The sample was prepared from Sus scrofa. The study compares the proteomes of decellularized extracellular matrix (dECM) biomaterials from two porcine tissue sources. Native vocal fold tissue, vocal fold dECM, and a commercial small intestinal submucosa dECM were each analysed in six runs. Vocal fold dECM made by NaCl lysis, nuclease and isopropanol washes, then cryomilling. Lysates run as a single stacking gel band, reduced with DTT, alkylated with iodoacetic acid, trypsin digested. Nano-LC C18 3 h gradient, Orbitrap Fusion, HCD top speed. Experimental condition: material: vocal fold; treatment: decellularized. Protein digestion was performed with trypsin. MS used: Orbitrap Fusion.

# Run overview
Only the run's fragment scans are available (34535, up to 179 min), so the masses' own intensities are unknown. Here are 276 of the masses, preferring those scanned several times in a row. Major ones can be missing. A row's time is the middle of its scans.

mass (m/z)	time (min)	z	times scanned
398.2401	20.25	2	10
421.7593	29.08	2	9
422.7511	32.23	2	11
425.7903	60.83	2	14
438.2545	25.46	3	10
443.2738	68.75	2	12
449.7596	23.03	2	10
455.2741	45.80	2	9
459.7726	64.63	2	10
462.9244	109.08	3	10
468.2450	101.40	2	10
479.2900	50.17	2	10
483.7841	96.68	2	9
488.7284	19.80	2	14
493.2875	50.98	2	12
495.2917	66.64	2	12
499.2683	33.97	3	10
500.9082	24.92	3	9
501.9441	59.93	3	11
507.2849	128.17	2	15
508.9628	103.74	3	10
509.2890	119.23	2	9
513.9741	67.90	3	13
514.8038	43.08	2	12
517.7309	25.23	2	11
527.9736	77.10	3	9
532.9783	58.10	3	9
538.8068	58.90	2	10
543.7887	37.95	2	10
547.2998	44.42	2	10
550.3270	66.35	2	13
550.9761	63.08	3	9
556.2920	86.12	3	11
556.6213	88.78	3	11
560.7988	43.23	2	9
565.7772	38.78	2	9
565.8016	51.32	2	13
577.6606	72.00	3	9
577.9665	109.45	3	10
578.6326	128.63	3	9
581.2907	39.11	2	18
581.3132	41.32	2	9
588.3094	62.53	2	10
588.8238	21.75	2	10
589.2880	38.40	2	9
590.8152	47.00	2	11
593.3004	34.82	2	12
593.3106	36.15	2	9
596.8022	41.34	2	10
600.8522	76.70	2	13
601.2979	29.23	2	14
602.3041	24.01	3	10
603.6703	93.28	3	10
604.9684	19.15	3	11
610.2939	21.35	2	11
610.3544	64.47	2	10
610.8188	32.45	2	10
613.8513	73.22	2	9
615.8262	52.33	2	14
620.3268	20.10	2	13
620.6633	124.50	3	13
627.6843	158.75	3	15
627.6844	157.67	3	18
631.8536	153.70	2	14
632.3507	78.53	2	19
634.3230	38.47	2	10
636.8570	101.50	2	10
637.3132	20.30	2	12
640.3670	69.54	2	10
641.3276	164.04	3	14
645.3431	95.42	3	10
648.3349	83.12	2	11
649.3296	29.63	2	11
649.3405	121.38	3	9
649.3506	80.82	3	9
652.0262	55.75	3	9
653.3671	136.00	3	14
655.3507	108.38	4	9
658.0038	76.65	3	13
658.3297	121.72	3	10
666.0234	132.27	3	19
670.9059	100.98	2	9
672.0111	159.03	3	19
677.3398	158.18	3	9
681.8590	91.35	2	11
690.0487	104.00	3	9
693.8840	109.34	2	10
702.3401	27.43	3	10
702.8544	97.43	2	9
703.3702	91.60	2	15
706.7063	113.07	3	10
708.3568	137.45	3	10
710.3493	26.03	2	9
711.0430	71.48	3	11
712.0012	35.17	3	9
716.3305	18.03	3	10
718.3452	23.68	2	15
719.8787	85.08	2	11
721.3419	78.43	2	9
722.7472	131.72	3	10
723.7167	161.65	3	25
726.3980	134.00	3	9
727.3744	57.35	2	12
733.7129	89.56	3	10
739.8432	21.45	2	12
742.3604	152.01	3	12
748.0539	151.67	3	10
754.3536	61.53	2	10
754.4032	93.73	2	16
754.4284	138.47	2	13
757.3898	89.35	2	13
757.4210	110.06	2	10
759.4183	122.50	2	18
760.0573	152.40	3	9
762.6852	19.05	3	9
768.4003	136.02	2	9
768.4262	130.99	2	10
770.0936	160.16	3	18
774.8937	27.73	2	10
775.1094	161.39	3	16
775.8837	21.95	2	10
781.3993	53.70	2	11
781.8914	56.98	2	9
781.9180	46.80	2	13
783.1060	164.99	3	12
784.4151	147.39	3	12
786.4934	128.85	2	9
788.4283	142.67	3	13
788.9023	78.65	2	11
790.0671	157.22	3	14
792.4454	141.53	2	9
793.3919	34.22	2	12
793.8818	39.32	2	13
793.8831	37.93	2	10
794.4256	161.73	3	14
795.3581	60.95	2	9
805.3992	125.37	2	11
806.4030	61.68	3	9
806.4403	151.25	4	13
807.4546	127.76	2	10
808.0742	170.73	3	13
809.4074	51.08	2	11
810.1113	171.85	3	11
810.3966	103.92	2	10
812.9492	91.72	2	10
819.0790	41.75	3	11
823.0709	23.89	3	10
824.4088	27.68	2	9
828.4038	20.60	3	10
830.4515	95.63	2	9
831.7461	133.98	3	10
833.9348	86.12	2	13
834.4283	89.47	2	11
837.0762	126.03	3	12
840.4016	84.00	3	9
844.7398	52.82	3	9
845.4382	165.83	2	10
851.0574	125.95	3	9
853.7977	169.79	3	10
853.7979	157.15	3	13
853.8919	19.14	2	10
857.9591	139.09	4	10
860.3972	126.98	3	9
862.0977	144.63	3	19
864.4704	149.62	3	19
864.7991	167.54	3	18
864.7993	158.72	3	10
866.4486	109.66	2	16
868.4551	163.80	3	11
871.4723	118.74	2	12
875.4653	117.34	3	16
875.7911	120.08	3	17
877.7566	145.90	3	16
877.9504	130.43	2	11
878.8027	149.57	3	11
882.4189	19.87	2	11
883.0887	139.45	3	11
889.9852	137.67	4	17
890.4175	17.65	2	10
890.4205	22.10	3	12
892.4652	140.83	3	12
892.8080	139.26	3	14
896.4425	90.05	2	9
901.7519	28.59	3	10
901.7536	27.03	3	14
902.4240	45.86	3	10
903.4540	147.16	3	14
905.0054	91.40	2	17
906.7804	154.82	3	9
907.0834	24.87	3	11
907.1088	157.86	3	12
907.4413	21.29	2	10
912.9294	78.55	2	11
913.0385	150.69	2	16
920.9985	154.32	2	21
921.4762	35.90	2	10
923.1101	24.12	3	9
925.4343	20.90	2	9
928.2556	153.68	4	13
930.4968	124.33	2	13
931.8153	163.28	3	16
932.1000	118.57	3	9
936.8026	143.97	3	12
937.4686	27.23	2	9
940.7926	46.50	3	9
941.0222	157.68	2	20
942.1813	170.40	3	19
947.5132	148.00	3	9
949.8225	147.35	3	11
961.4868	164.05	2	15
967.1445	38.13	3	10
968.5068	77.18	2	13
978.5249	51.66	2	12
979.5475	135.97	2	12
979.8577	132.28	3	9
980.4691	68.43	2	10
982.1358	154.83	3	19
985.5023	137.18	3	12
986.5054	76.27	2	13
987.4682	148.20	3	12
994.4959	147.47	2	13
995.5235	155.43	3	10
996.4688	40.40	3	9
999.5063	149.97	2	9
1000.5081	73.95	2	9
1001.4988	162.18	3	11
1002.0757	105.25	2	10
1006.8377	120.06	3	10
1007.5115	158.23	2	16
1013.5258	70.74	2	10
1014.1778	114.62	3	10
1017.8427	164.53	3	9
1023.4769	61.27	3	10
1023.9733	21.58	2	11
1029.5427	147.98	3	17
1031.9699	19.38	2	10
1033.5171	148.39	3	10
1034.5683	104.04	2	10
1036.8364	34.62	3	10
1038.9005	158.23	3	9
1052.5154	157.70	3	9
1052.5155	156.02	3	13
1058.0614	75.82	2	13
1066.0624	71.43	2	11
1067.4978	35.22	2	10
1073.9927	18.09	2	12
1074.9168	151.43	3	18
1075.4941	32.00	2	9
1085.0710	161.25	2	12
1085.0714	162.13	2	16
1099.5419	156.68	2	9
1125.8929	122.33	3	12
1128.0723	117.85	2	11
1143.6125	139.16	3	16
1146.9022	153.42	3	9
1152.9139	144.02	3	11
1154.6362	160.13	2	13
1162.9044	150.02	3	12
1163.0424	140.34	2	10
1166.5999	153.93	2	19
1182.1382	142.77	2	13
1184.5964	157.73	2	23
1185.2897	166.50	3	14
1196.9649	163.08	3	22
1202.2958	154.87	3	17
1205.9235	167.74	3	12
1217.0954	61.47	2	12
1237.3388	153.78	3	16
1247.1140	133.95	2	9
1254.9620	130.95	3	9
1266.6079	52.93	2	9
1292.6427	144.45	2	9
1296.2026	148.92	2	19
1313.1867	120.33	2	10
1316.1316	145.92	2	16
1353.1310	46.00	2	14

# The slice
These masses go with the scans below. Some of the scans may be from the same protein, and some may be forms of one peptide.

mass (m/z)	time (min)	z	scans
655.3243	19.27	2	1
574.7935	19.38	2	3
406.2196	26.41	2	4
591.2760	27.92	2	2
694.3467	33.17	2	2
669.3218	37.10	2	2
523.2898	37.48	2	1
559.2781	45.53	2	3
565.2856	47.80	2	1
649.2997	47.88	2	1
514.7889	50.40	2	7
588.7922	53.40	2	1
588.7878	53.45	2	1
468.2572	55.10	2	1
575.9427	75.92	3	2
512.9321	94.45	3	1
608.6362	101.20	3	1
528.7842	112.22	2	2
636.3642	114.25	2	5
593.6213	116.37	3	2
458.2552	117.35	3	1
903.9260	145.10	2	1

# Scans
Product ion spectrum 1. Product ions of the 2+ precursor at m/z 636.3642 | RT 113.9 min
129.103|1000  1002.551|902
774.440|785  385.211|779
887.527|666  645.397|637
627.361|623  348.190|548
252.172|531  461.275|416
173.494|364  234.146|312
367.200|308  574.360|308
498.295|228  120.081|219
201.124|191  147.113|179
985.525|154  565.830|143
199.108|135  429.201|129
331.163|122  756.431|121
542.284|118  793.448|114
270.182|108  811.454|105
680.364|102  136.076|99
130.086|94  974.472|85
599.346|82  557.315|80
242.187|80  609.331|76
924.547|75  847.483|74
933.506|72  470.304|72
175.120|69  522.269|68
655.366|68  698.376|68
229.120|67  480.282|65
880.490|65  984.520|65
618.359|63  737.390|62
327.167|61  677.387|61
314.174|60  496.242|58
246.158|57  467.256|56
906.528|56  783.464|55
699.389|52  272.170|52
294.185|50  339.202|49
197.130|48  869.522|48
What it could be:
  (+27.99)-LKDLEALLNSK: 0.90
From: Prelamin-A/C (LMNA, Q3ZD69)
Ion assignments:
147.113  y1
234.146  y2
348.190  y3
461.275  y4
574.360  y5
645.397  y6
774.440  y7
887.527  y8
1002.551  y9
565.830  y10^2+
270.182  b2
385.211  b3
498.295  b4
314.174  b5^2+
698.376  b6
811.454  b7
924.547  b8
129.103  y1-18
130.086  y1-17
331.163  y3-17
756.431  y7-18
869.522  y8-18
985.525  y9-17
557.315  y10-17^2+
252.172  b2-18
367.200  b3-18
480.282  b4-18
609.331  b5-18
680.364  b6-18
793.448  b7-18
906.528  b8-18
242.187  a2
470.304  a4
783.464  a7
627.361  p-18^2+
201.124  int(DL-28)
229.120  int(DL)
429.201  int(DLEA)

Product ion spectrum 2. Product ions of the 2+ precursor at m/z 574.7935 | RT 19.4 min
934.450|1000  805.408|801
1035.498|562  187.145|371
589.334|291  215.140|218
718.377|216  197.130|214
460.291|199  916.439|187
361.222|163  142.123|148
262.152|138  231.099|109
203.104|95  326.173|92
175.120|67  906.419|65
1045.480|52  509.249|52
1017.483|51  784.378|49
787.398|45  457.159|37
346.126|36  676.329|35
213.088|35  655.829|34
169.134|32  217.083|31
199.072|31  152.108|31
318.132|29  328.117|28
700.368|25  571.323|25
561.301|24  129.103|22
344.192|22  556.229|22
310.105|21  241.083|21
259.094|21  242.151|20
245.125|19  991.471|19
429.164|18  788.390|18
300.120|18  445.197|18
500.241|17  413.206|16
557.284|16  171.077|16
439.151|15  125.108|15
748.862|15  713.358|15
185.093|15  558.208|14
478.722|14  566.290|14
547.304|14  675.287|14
What it could be:
  ITESEEVVSR: 0.99
From: Prelamin-A/C (LMNA, Q3ZD69)
Ion assignments:
175.120  y1
262.152  y2
361.222  y3
460.291  y4
589.334  y5
718.377  y6
805.408  y7
934.450  y8
1035.498  y9
215.140  b2
245.125  y2-17
344.192  y3-17
571.323  y5-18
700.368  y6-18
787.398  y7-18
788.390  y7-17
916.439  y8-18
1017.483  y9-18
509.249  y9-18^2+
197.130  b2-18
326.173  b3-18
413.206  b4-18
187.145  a2
199.072  int(ES-18)
203.104  int(TE-28)
213.088  int(TE-18)
217.083  int(ES)
231.099  int(TE)
241.083  int(EE-18)
259.094  int(EE)
300.120  int(TES-18)
318.132  int(TES)
328.117  int(ESE-18)
346.126  int(ESE)
445.197  int(SEEV)

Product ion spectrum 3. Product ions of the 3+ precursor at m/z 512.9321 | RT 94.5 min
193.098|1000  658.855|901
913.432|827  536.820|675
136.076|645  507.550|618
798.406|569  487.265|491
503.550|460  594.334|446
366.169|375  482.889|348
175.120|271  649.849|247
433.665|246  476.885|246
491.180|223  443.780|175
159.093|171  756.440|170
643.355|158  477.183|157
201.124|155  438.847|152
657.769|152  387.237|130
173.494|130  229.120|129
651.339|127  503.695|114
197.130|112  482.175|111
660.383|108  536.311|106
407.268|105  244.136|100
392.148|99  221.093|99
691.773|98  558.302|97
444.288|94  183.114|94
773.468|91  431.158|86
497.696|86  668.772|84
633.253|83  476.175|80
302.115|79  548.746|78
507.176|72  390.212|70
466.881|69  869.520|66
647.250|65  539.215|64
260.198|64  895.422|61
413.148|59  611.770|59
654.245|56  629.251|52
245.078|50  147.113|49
What it could be:
  GYEDWLLSEIRR: 0.99
From: Alpha-actinin-3 (A0A4X1TK61)
Ion assignments:
175.120  y1
660.383  y5
773.468  y6
387.237  y6^2+
443.780  y7^2+
536.820  y8^2+
594.334  y9^2+
658.855  y10^2+
221.093  b2
643.355  y5-17
756.440  y6-17
869.520  y7-17
649.849  y10-18^2+
193.098  a2
183.114  int(LS-18)
201.124  int(LS)
245.078  int(ED)
302.115  int(DW)
413.148  int(EDW-18)
431.158  int(EDW)
136.076  immonium Y
159.093  immonium W

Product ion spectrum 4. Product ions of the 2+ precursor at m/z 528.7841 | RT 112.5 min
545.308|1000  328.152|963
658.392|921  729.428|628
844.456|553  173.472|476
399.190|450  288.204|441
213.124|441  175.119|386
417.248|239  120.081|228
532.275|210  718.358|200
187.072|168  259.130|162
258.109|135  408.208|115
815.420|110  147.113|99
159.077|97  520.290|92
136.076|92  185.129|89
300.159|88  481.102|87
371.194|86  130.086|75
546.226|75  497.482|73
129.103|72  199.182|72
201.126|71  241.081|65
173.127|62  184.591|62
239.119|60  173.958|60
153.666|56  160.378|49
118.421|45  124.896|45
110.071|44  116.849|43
What it could be:
  (+27.99)-LADALQELR: 0.90
From: a variant or close relative of Prelamin-A/C (LMNA, Q3ZD69)
Ion assignments:
175.119  y1
288.204  y2
417.248  y3
545.308  y4
658.392  y5
729.428  y6
844.456  y7
213.124  b2
328.152  b3
399.190  b4
185.129  a2
300.159  a3
371.194  a4
159.077  int(AD-28)
187.072  int(AD)
258.109  int(QE)

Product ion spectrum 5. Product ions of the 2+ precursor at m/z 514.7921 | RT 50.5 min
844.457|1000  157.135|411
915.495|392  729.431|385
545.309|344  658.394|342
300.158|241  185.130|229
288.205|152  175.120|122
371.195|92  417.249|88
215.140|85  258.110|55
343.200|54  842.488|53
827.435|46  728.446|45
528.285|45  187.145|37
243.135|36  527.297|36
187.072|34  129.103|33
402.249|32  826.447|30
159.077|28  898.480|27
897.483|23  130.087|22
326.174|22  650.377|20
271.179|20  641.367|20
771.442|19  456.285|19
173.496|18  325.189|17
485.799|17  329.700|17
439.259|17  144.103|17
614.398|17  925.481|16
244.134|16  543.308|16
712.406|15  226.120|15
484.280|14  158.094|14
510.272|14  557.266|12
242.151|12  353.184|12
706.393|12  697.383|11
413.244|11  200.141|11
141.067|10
Relative to scan 4, this peptide measures about 27.98 Da lighter. Shared peaks include scan 4's y1, y2, y3, y4, y5, y6 and y7.
What it could be:
  LADALQELR: 0.99
From: a variant or close relative of Prelamin-A/C (LMNA, Q3ZD69)
Ion assignments:
175.120  y1
288.205  y2
417.249  y3
545.309  y4
658.394  y5
329.700  y5^2+
729.431  y6
844.457  y7
915.495  y8
185.130  b2
300.158  b3
371.195  b4
484.280  b5
158.094  y1-17
271.179  y2-17
527.297  y4-18
528.285  y4-17
641.367  y5-17
712.406  y6-17
826.447  y7-18
827.435  y7-17
897.483  y8-18
353.184  b4-18
157.135  a2
343.200  a4
456.285  a5
159.077  int(AD-28)
187.072  int(AD)
215.140  int(EL-28)
242.151  int(LQ)
243.135  int(EL)
258.110  int(QE)

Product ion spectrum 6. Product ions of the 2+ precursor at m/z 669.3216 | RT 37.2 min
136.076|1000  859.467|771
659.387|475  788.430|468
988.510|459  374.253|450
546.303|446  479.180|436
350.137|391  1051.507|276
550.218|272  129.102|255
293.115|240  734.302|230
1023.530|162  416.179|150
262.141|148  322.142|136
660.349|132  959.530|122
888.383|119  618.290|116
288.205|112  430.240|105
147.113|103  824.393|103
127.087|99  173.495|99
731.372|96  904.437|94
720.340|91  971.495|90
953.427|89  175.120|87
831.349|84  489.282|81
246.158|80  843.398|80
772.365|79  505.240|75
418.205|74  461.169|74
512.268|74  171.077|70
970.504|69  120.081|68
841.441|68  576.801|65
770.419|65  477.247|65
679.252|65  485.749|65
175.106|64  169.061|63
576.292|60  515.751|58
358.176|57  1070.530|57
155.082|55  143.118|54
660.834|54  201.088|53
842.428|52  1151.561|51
What it could be:
  (+27.99)-SAYEAELGDARK: 0.90
From: Prelamin-A/C (LMNA, Q3ZD69)
Ion assignments:
147.113  y1
374.253  y3
489.282  y4
546.303  y5
659.387  y6
788.430  y7
859.467  y8
430.240  y8^2+
988.510  y9
576.292  y10^2+
350.137  b3
479.180  b4
550.218  b5
129.102  y1-18
770.419  y7-18
970.504  y9-18
485.749  y9-18^2+
169.061  b2-18
461.169  b4-18
831.349  b8-18
322.142  a3
201.088  int(EA)
293.115  int(YE)
136.076  immonium Y

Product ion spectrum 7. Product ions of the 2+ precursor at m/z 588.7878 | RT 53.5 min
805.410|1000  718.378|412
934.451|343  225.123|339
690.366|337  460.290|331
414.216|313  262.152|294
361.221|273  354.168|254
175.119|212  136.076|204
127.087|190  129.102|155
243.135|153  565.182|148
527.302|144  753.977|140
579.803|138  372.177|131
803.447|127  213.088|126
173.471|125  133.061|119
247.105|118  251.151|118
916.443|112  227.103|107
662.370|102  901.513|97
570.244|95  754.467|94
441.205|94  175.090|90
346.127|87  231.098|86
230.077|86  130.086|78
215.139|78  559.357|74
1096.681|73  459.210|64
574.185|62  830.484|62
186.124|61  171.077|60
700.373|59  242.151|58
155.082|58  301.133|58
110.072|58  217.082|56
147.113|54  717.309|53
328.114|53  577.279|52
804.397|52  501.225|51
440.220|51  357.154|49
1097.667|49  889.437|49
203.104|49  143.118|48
Relative to scan 2, the neutral mass is about 27.99 Da heavier. Shared peaks include scan 2's y1, y2, y3, y4, y6, y7 and y8. Moved by the same mass: scan 2's b2 to 243.135.
What it could be:
  (+27.99)-ITESEEVVSR: 0.85
From: Prelamin-A/C (LMNA, Q3ZD69)
Ion assignments:
175.119  y1
262.152  y2
361.221  y3
460.290  y4
718.378  y6
805.410  y7
934.451  y8
243.135  b2
372.177  b3
459.210  b4
916.443  y8-18
225.123  b2-18
354.168  b3-18
441.205  b4-18
570.244  b5-18
215.139  a2
203.104  int(TE-28)
213.088  int(TE-18)
217.082  int(ES)
231.098  int(TE)
328.114  int(ESE-18)
346.127  int(ESE)

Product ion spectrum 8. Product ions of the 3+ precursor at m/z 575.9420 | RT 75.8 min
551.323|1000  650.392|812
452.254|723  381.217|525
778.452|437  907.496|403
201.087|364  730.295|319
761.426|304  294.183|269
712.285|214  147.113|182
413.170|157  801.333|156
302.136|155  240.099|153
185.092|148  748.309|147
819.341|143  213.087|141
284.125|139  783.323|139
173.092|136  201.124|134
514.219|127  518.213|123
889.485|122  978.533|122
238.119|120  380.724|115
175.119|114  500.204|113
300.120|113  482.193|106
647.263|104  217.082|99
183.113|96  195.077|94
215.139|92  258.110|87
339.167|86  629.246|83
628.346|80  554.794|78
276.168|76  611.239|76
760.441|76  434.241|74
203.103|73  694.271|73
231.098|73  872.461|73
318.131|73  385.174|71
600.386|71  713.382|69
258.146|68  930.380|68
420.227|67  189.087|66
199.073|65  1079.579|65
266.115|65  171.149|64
What it could be:
  ETAETDTAEQVVASFK: 0.99
From: Alpha-actinin-3 (A0A4X1TK61)
Ion assignments:
147.113  y1
294.183  y2
381.217  y3
452.254  y4
551.323  y5
276.168  y5^2+
650.392  y6
778.452  y7
907.496  y8
978.533  y9
1079.579  y10
231.098  b2
302.136  b3
647.263  b6
748.309  b7
819.341  b8
434.241  y4-18
760.441  y7-18
761.426  y7-17
380.724  y7-18^2+
889.485  y8-18
213.087  b2-18
284.125  b3-18
413.170  b4-18
514.219  b5-18
629.246  b6-18
730.295  b7-18
801.333  b8-18
930.380  b9-18
203.103  a2
173.092  int(TA)
189.087  int(TD-28)
199.073  int(TD-18)
201.087  int(AE)
217.082  int(TD)
240.099  int(EQ-18)
258.110  int(EQ)
258.146  int(VAS)
300.120  int(TDT-18)
318.131  int(TDT)

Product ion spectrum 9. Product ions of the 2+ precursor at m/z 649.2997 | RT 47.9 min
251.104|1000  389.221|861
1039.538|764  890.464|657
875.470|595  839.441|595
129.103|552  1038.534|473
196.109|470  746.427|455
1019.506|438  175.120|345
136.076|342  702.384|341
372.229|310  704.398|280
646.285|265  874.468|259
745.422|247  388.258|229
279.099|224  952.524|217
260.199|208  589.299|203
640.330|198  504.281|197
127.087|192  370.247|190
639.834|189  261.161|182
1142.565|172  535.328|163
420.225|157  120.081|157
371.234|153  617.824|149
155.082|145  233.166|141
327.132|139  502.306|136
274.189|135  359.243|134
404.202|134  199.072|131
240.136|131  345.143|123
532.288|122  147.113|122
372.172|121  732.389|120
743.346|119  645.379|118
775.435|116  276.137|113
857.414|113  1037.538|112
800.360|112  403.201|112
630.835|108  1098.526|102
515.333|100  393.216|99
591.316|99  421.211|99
What it could be:
  DYESASLQ(+0.98)EVR: 0.90
From: Alpha-actinin-3 (A0A4X1TK61)
Ion assignments:
175.120  y1
274.189  y2
732.389  y6
890.464  y8
1019.506  y9
279.099  b2
393.216  y7-18^2+
251.104  a2
136.076  immonium Y

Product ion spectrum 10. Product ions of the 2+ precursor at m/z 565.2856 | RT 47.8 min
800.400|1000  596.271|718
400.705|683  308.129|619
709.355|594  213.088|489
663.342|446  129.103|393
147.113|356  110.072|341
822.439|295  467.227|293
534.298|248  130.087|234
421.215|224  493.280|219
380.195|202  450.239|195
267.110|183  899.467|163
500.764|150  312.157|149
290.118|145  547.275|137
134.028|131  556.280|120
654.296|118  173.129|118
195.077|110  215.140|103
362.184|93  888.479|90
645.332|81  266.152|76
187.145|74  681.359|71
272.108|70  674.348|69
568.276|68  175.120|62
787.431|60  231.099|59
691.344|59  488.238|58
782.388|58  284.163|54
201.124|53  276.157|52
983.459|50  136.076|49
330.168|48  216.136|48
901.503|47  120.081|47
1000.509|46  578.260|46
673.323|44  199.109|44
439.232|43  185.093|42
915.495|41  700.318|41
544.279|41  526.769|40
What it could be:
  (+42.01)-STVHEILC(+58.01)K: 0.90
From: Annexin A2 (ANXA2, P19620)
Ion assignments:
147.113  y1
308.129  y2
421.215  y3
534.298  y4
663.342  y5
800.400  y6
400.705  y6^2+
899.467  y7
450.239  y7^2+
1000.509  y8
500.764  y8^2+
231.099  b2
330.168  b3
467.227  b4
596.271  b5
709.355  b6
822.439  b7
983.459  b8
129.103  y1-18
130.087  y1-17
290.118  y2-18
645.332  y5-18
782.388  y6-18
213.088  b2-18
312.157  b3-18
578.260  b5-18
691.344  b6-18
439.232  a4
568.276  a5
681.359  a6
556.280  p-18^2+
173.129  int(TV-28)
201.124  int(TV)
267.110  int(HE)
362.184  int(HEI-18)
380.195  int(HEI)
493.280  int(HEIL)
110.072  immonium H

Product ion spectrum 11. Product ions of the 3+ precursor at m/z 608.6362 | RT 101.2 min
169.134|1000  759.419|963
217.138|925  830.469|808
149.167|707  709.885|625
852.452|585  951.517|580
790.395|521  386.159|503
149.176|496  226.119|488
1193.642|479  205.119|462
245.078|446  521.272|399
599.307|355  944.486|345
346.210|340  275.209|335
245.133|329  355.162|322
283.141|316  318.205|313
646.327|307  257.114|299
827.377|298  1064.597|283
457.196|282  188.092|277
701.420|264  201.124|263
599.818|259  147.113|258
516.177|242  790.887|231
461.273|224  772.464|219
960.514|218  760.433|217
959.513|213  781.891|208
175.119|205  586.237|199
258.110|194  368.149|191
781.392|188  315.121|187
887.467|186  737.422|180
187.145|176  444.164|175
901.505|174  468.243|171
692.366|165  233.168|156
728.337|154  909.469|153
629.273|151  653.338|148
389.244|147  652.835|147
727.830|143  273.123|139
What it could be:
  LMC(+58.01)PQEIVDYIADKK: 0.99
From: Acyl carrier protein (A0A8D1WW27)
Ion assignments:
147.113  y1
275.209  y2
461.273  y4
737.422  y6
852.452  y7
951.517  y8
1064.597  y9
1193.642  y10
709.885  y12^2+
790.395  y13^2+
245.133  b2
652.835  y11-17^2+
781.392  y13-18^2+
217.138  a2
355.162  int(PQE)
516.177  int(C(+58.01)PQE)
653.338  y11-17^2+ isotope
781.891  y13-18^2+ isotope

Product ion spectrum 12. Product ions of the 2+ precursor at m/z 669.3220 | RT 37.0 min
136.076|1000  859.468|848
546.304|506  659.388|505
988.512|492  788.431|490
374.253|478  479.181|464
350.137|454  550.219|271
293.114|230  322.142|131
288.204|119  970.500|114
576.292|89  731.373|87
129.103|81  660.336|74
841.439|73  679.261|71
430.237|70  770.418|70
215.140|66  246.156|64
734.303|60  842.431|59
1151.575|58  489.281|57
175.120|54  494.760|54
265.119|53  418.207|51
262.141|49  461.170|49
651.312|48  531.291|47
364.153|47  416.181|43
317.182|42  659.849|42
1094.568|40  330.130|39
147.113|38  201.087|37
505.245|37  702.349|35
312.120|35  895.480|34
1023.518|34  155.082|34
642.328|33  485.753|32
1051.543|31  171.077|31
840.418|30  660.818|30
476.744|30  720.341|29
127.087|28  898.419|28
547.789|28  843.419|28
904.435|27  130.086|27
The same precursor as scan 6 and at about the same time. Shared peaks include that scan's y4, y5, y6, y7, y8, y8^2+, y9 and y10^2+.
What it could be:
  (+27.99)-SAYEAELGDARK: 0.85
From: Prelamin-A/C (LMNA, Q3ZD69)
Ion assignments:
147.113  y1
374.253  y3
489.281  y4
546.304  y5
659.388  y6
788.431  y7
859.468  y8
430.237  y8^2+
988.512  y9
494.760  y9^2+
1151.575  y10
576.292  y10^2+
350.137  b3
479.181  b4
550.219  b5
679.261  b6
129.103  y1-18
130.086  y1-17
770.418  y7-18
970.500  y9-18
485.753  y9-18^2+
461.170  b4-18
322.142  a3
660.818  p-17^2+
201.087  int(EA)
265.119  int(YE-28)
293.114  int(YE)
312.120  int(EAE-18)
330.130  int(EAE)
364.153  int(AYE)
136.076  immonium Y

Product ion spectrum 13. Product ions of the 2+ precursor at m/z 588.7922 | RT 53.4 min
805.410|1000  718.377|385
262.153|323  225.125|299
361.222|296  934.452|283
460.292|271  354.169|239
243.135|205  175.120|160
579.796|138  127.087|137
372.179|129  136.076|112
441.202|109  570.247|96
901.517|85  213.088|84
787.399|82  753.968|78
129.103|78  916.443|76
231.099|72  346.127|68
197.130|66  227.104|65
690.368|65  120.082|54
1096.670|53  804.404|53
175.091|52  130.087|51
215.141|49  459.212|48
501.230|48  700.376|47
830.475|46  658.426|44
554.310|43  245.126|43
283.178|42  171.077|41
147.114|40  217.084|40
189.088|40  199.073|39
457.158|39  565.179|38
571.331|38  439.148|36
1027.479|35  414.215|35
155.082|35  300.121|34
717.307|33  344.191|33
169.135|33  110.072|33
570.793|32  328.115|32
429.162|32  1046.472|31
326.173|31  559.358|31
The same precursor as scan 7 and at about the same time. Shared peaks include that scan's b4, y1, y2, y3, y4, y6, y7 and y8.
What it could be:
  (+27.99)-ITESEEVVSR: 0.85
  IT(+27.99)ESEEVVSR: 0.05
From: Prelamin-A/C (LMNA, Q3ZD69)
Ion assignments, assuming the first:
175.120  y1
262.153  y2
361.222  y3
460.292  y4
718.377  y6
805.410  y7
934.452  y8
243.135  b2
372.179  b3
459.212  b4
245.126  y2-17
787.399  y7-18
916.443  y8-18
225.125  b2-18
354.169  b3-18
441.202  b4-18
570.247  b5-18
215.141  a2
189.088  int(ES-28)
199.073  int(ES-18)
213.088  int(TE-18)
217.084  int(ES)
231.099  int(TE)
328.115  int(ESE-18)
346.127  int(ESE)

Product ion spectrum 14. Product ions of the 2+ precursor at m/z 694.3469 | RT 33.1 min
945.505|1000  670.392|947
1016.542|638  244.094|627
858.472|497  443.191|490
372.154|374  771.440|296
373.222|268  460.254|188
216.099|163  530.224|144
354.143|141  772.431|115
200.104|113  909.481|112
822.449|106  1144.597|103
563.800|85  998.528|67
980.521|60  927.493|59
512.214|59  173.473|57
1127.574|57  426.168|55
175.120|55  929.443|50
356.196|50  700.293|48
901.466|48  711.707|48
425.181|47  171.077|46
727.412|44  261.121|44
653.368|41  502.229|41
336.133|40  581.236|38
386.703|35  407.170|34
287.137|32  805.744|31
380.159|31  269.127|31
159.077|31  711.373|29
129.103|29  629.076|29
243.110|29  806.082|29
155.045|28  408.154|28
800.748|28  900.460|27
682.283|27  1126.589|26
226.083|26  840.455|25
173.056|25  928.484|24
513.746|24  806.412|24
What it could be:
  (+27.99)-SGAQASSTPLSPTR: 0.75
  S(+27.99)GAQASSTPLSPTR: 0.15
From: Prelamin-A/C (LMNA, Q3ZD69)
Ion assignments, assuming the first:
175.120  y1
373.222  y3
460.254  y4
670.392  y6
771.440  y7
858.472  y8
945.505  y9
1016.542  y10
1144.597  y11
173.056  b2
244.094  b3
372.154  b4
443.191  b5
530.224  b6
356.196  y3-17
653.368  y6-17
840.455  y8-18
927.493  y9-18
928.484  y9-17
998.528  y10-18
1126.589  y11-18
1127.574  y11-17
563.800  y11-18^2+
155.045  b2-18
226.083  b3-18
354.143  b4-18
425.181  b5-18
426.168  b5-17
512.214  b6-18
700.293  b8-18
216.099  a3
502.229  a6
159.077  int(AS)
200.104  int(AQ)
269.127  int(QAS-18)
287.137  int(QAS)

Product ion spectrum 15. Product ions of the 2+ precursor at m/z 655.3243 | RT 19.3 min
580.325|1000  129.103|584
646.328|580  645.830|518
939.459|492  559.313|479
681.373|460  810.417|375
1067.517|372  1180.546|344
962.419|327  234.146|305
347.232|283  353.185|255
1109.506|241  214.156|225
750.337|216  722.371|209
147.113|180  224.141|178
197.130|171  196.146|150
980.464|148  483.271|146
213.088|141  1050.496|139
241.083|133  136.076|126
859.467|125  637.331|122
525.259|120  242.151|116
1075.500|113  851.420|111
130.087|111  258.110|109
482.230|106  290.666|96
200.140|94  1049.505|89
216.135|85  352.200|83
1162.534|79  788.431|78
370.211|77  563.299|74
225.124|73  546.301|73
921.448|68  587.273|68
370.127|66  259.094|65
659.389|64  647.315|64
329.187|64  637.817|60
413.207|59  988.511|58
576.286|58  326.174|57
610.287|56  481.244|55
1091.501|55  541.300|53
Against scan 6, this peptide measures about 27.99 Da lighter. Shared peaks include that scan's y1, y5, y6, y7, y8, y9 and y10^2+.
What it could be:
  SAYEAELGDARK: 0.90
From: Prelamin-A/C (LMNA, Q3ZD69)
Ion assignments:
147.113  y1
546.301  y5
659.389  y6
788.431  y7
859.467  y8
988.511  y9
576.286  y10^2+
129.103  y1-18
130.087  y1-17
136.076  immonium Y

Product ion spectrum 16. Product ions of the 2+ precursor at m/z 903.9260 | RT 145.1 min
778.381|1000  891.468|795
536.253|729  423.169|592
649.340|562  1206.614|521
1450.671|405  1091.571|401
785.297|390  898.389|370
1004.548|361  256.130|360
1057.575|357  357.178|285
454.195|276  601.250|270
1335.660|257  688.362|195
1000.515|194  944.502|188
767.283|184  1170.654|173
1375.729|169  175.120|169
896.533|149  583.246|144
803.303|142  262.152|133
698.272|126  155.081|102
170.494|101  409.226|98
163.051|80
What it could be:
  (+27.99)-GLGTDEDSLIEIIC(+58.01)SR: 0.90
From: Annexin A2 (ANXA2, P19620)
Ion assignments:
175.120  y1
262.152  y2
423.169  y3
536.253  y4
649.340  y5
778.381  y6
891.468  y7
1004.548  y8
1091.571  y9
1206.614  y10
1335.660  y11
1450.671  y12
256.130  b3
357.178  b4
601.250  b6
803.303  b8
454.195  b5-18
583.246  b6-18
698.272  b7-18
785.297  b8-18
898.389  b9-18

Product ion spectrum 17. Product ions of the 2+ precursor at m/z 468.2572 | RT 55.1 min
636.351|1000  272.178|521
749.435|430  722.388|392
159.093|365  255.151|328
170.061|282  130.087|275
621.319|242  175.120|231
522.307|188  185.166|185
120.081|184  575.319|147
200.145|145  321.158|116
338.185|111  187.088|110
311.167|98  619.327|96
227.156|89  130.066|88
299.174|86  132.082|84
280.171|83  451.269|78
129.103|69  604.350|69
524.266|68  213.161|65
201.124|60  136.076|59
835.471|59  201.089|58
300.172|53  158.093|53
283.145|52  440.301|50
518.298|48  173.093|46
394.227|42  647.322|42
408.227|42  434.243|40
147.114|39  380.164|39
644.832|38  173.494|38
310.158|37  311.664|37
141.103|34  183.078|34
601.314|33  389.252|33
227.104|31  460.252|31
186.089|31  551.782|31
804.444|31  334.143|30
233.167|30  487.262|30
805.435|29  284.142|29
What it could be:
  WINALYR: 0.99
From: Sushi domain-containing protein (CD55, A0A8D1VVP0)
Ion assignments:
175.120  y1
338.185  y2
451.269  y3
522.307  y4
636.351  y5
749.435  y6
300.172  b2
158.093  y1-17
321.158  y2-17
434.243  y3-17
619.327  y5-17
272.178  a2
186.089  int(NA)
299.174  int(INA)
136.076  immonium Y
159.093  immonium W

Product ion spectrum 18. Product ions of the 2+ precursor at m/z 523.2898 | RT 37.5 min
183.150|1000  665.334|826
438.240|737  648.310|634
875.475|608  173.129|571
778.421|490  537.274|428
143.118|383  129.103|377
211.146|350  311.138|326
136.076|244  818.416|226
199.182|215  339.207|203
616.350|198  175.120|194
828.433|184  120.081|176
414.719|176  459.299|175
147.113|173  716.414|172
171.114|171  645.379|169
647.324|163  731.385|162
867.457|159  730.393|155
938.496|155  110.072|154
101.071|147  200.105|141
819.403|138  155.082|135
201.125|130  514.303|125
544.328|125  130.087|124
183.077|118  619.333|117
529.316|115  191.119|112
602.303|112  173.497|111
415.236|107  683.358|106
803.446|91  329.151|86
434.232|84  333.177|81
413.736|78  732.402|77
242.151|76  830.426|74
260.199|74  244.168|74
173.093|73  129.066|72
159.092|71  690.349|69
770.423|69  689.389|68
What it could be:
  VAPIQGFS(+27.99)AK: 0.90
From: Cytochrome c oxidase subunit 4 (COX4I1, A0A5G2QPD2)
Ion assignments:
147.113  y1
333.177  y3
537.274  y5
665.334  y6
778.421  y7
875.475  y8
438.240  y8^2+
171.114  b2
828.433  b8
129.103  y1-18
130.087  y1-17
201.125  y2-17
647.324  y6-18
648.310  y6-17
143.118  a2
339.207  int(PIQ)
101.071  immonium Q
120.081  immonium F

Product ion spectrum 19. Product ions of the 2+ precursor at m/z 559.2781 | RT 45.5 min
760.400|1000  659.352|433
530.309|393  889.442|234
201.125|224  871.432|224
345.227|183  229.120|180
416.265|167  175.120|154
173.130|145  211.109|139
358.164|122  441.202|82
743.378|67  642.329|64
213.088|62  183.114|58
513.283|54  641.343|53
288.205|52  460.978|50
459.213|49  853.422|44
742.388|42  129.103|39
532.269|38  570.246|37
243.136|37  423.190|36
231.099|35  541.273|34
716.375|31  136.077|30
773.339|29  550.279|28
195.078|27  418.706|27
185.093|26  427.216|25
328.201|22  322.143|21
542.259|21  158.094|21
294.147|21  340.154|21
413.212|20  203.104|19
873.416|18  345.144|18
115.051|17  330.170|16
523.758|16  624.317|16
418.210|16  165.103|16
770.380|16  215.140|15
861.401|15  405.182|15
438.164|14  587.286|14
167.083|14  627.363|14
What it could be:
  (+27.99)-SLETENAGLR: 0.85
From: Prelamin-A/C (LMNA, Q3ZD69)
Ion assignments:
175.120  y1
288.205  y2
345.227  y3
416.265  y4
530.309  y5
659.352  y6
760.400  y7
889.442  y8
229.120  b2
358.164  b3
459.213  b4
773.339  b7
158.094  y1-17
328.201  y3-17
513.283  y5-17
641.343  y6-18
642.329  y6-17
742.388  y7-18
743.378  y7-17
871.432  y8-18
211.109  b2-18
340.154  b3-18
441.202  b4-18
570.246  b5-18
201.125  a2
330.170  a3
550.279  p-18^2+
203.104  int(ET-28)
213.088  int(ET-18)
215.140  int(LE-28)
231.099  int(ET)
243.136  int(LE)
345.144  int(TEN)

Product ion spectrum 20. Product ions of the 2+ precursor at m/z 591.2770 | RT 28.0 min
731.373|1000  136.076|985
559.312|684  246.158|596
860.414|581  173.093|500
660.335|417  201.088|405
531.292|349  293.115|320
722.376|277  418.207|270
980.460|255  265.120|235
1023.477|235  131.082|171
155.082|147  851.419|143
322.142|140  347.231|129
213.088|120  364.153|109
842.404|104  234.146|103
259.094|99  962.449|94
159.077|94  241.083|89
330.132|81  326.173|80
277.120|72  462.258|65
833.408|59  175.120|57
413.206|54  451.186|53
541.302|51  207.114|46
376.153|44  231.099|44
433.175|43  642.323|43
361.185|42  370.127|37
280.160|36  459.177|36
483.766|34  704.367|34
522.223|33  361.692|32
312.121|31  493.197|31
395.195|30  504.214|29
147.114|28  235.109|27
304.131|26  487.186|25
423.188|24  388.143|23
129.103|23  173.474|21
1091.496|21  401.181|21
Relative to scan 15, the neutral mass is about 128.09 Da lighter. Moved by the same mass: that scan's y5 to 418.207 (y4 here), y6 to 531.292 (y5 here), y7 to 660.335 (y6 here), y8 to 731.373 (y7 here), y9 to 860.414 (y8 here).
What it could be:
  SAYEAELGDAR: 0.99
From: Prelamin-A/C (LMNA, Q3ZD69)
Ion assignments:
175.120  y1
246.158  y2
361.185  y3
418.207  y4
531.292  y5
660.335  y6
731.373  y7
860.414  y8
1023.477  y9
159.077  b2
322.142  b3
451.186  b4
522.223  b5
401.181  y4-17
642.323  y6-18
842.404  y8-18
304.131  b3-18
433.175  b4-18
504.214  b5-18
131.082  a2
423.188  a4
207.114  int(AY-28)
235.109  int(AY)
265.120  int(YE-28)
293.115  int(YE)
364.153  int(AYE)
493.197  int(YEAE)
136.076  immonium Y
Looks chimeric with: AEEEYPDLSK (2+), giving y1 147.114, b2 201.088, y2 234.146, b3 330.132, y3 347.231, b4 459.177, y4 462.258, y5 559.312, y6 722.376, y7 851.419, y8 980.460

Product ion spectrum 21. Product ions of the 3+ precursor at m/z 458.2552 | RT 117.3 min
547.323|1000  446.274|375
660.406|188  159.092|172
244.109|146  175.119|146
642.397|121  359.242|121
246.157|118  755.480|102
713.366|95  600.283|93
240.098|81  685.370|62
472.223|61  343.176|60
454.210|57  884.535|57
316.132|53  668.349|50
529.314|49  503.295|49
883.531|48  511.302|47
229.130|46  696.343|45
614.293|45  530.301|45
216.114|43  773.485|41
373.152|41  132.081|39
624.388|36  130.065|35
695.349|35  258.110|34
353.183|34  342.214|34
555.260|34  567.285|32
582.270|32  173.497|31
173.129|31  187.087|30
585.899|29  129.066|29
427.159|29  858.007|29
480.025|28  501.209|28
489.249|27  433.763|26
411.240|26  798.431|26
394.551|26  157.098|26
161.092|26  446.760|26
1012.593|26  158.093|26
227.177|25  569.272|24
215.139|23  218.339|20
What it could be:
  VGWEQLLTSIAR: 0.99
From: Alpha-actinin-3 (A0A4X1TK61)
Ion assignments:
175.119  y1
246.157  y2
359.242  y3
446.274  y4
547.323  y5
660.406  y6
773.485  y7
157.098  b2
343.176  b3
472.223  b4
600.283  b5
713.366  b6
158.093  y1-17
229.130  y2-17
342.214  y3-17
529.314  y5-18
530.301  y5-17
642.397  y6-18
755.480  y7-18
883.531  y8-18
1012.593  y9-18
454.210  b4-18
582.270  b5-18
695.349  b6-18
696.343  b6-17
685.370  a6
215.139  int(LT)
216.114  int(GW-28)
227.177  int(LL)
240.098  int(EQ-18)
244.109  int(GW)
258.110  int(EQ)
316.132  int(WE)
373.152  int(GWE)
501.209  int(GWEQ)
159.092  immonium W

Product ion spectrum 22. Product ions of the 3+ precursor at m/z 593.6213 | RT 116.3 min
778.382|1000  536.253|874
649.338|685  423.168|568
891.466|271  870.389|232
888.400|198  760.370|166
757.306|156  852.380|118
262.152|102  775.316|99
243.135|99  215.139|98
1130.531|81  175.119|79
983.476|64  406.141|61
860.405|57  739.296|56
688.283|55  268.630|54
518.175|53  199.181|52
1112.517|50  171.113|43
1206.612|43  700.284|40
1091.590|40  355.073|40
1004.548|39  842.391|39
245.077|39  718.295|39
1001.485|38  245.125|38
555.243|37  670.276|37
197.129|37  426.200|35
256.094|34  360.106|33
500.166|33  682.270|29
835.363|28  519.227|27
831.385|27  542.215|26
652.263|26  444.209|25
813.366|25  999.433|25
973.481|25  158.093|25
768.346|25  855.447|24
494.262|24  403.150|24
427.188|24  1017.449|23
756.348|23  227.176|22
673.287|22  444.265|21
Relative to scan 16, the neutral mass is about 28.00 Da lighter. The peaks in common include that scan's y3, y4, y5, y6, y7, y8, y9 and y10. Moved by the same mass: scan 16's b8 to 775.316.
What it could be:
  GLGTDEDSLIEIIC(+58.01)SR: 0.99
From: Annexin A2 (ANXA2, P19620)
Ion assignments:
175.119  y1
262.152  y2
423.168  y3
536.253  y4
268.630  y4^2+
649.338  y5
778.382  y6
891.466  y7
1004.548  y8
1091.590  y9
1206.612  y10
171.113  b2
444.209  b5
688.283  b7
775.316  b8
888.400  b9
1001.485  b10
1130.531  b11
158.093  y1-17
245.125  y2-17
406.141  y3-17
519.227  y4-17
760.370  y6-18
494.262  y8-17^2+
426.200  b5-18
555.243  b6-18
670.276  b7-18
757.306  b8-18
870.389  b9-18
983.476  b10-18
1112.517  b11-18
860.405  a9
199.181  int(LI-28)
215.139  int(IE-28)
227.176  int(LI)
243.135  int(IE)
245.077  int(DE)
360.106  int(DED)
403.150  int(GTDE)

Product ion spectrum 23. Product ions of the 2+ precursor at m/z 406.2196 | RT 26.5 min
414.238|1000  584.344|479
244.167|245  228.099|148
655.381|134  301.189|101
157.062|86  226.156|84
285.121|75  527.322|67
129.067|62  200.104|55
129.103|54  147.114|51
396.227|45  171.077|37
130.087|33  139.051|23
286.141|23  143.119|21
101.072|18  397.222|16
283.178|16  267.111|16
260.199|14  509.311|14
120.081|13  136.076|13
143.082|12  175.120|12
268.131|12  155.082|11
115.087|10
What it could be:
  QDPGLGPK: 0.35
  GAP(+15.99)GP(+15.99)VGPK: 0.25
From: Ig-like domain-containing protein (A0A8D1RUP4), if the peptide is right
Ion assignments, assuming the first:
147.114  y1
244.167  y2
301.189  y3
129.103  y1-18
130.087  y1-17
226.156  y2-18
283.178  y3-18
101.072  a1
397.222  p-18^2+

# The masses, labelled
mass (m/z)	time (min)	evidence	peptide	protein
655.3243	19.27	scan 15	SAYEAELGDARK	LMNA
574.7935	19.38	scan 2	ITESEEVVSR	LMNA
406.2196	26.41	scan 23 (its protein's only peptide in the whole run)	QDPGLGPK (only a guess)	Ig-like domain-containing protein (A0A8D1RUP4), if the peptide is right (rests on one peptide)
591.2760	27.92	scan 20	SAYEAELGDAR	LMNA
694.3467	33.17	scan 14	(+27.99)-SGAQASSTPLSPTR (site uncertain)	LMNA
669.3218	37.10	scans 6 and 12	(+27.99)-SAYEAELGDARK	LMNA
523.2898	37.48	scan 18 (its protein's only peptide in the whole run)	VAPIQGFS(+27.99)AK	COX4I1 (rests on one peptide)
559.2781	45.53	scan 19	(+27.99)-SLETENAGLR	LMNA
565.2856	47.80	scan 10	(+42.01)-STVHEILC(+58.01)K	ANXA2
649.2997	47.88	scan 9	DYESASLQ(+0.98)EVR	Alpha-actinin-3 (A0A4X1TK61)
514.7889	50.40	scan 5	LADALQELR	a variant or close relative of LMNA
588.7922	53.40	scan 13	(+27.99)-ITESEEVVSR (site uncertain)	LMNA
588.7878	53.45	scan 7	(+27.99)-ITESEEVVSR	LMNA
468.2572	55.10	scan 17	WINALYR	CD55
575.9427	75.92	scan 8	ETAETDTAEQVVASFK	Alpha-actinin-3 (A0A4X1TK61)
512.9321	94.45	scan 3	GYEDWLLSEIRR	Alpha-actinin-3 (A0A4X1TK61)
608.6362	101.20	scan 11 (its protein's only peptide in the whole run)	LMC(+58.01)PQEIVDYIADKK	Acyl carrier protein (A0A8D1WW27) (rests on one peptide)
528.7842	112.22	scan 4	(+27.99)-LADALQELR	a variant or close relative of LMNA
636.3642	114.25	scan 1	(+27.99)-LKDLEALLNSK	LMNA
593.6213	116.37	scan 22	GLGTDEDSLIEIIC(+58.01)SR	ANXA2
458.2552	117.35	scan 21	VGWEQLLTSIAR	Alpha-actinin-3 (A0A4X1TK61)
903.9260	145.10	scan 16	(+27.99)-GLGTDEDSLIEIIC(+58.01)SR	ANXA2

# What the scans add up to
- Scans 1, 2, 4, 5, 6, 7, 12, 13, 14, 15, 19 and 20: 7 peptides of Prelamin-A/C (LMNA, Q3ZD69) or of its close relatives.
- Scans 3, 8, 9 and 21: 4 peptides of Alpha-actinin-3 (A0A4X1TK61). These scans cover residues 392-403, 436-446, 730-741 and 829-844 of its 902 residues.
- Scans 10, 16 and 22: 2 peptides of Annexin A2 (ANXA2, P19620). These scans cover residues 2-10 and 120-135 of its 339 residues.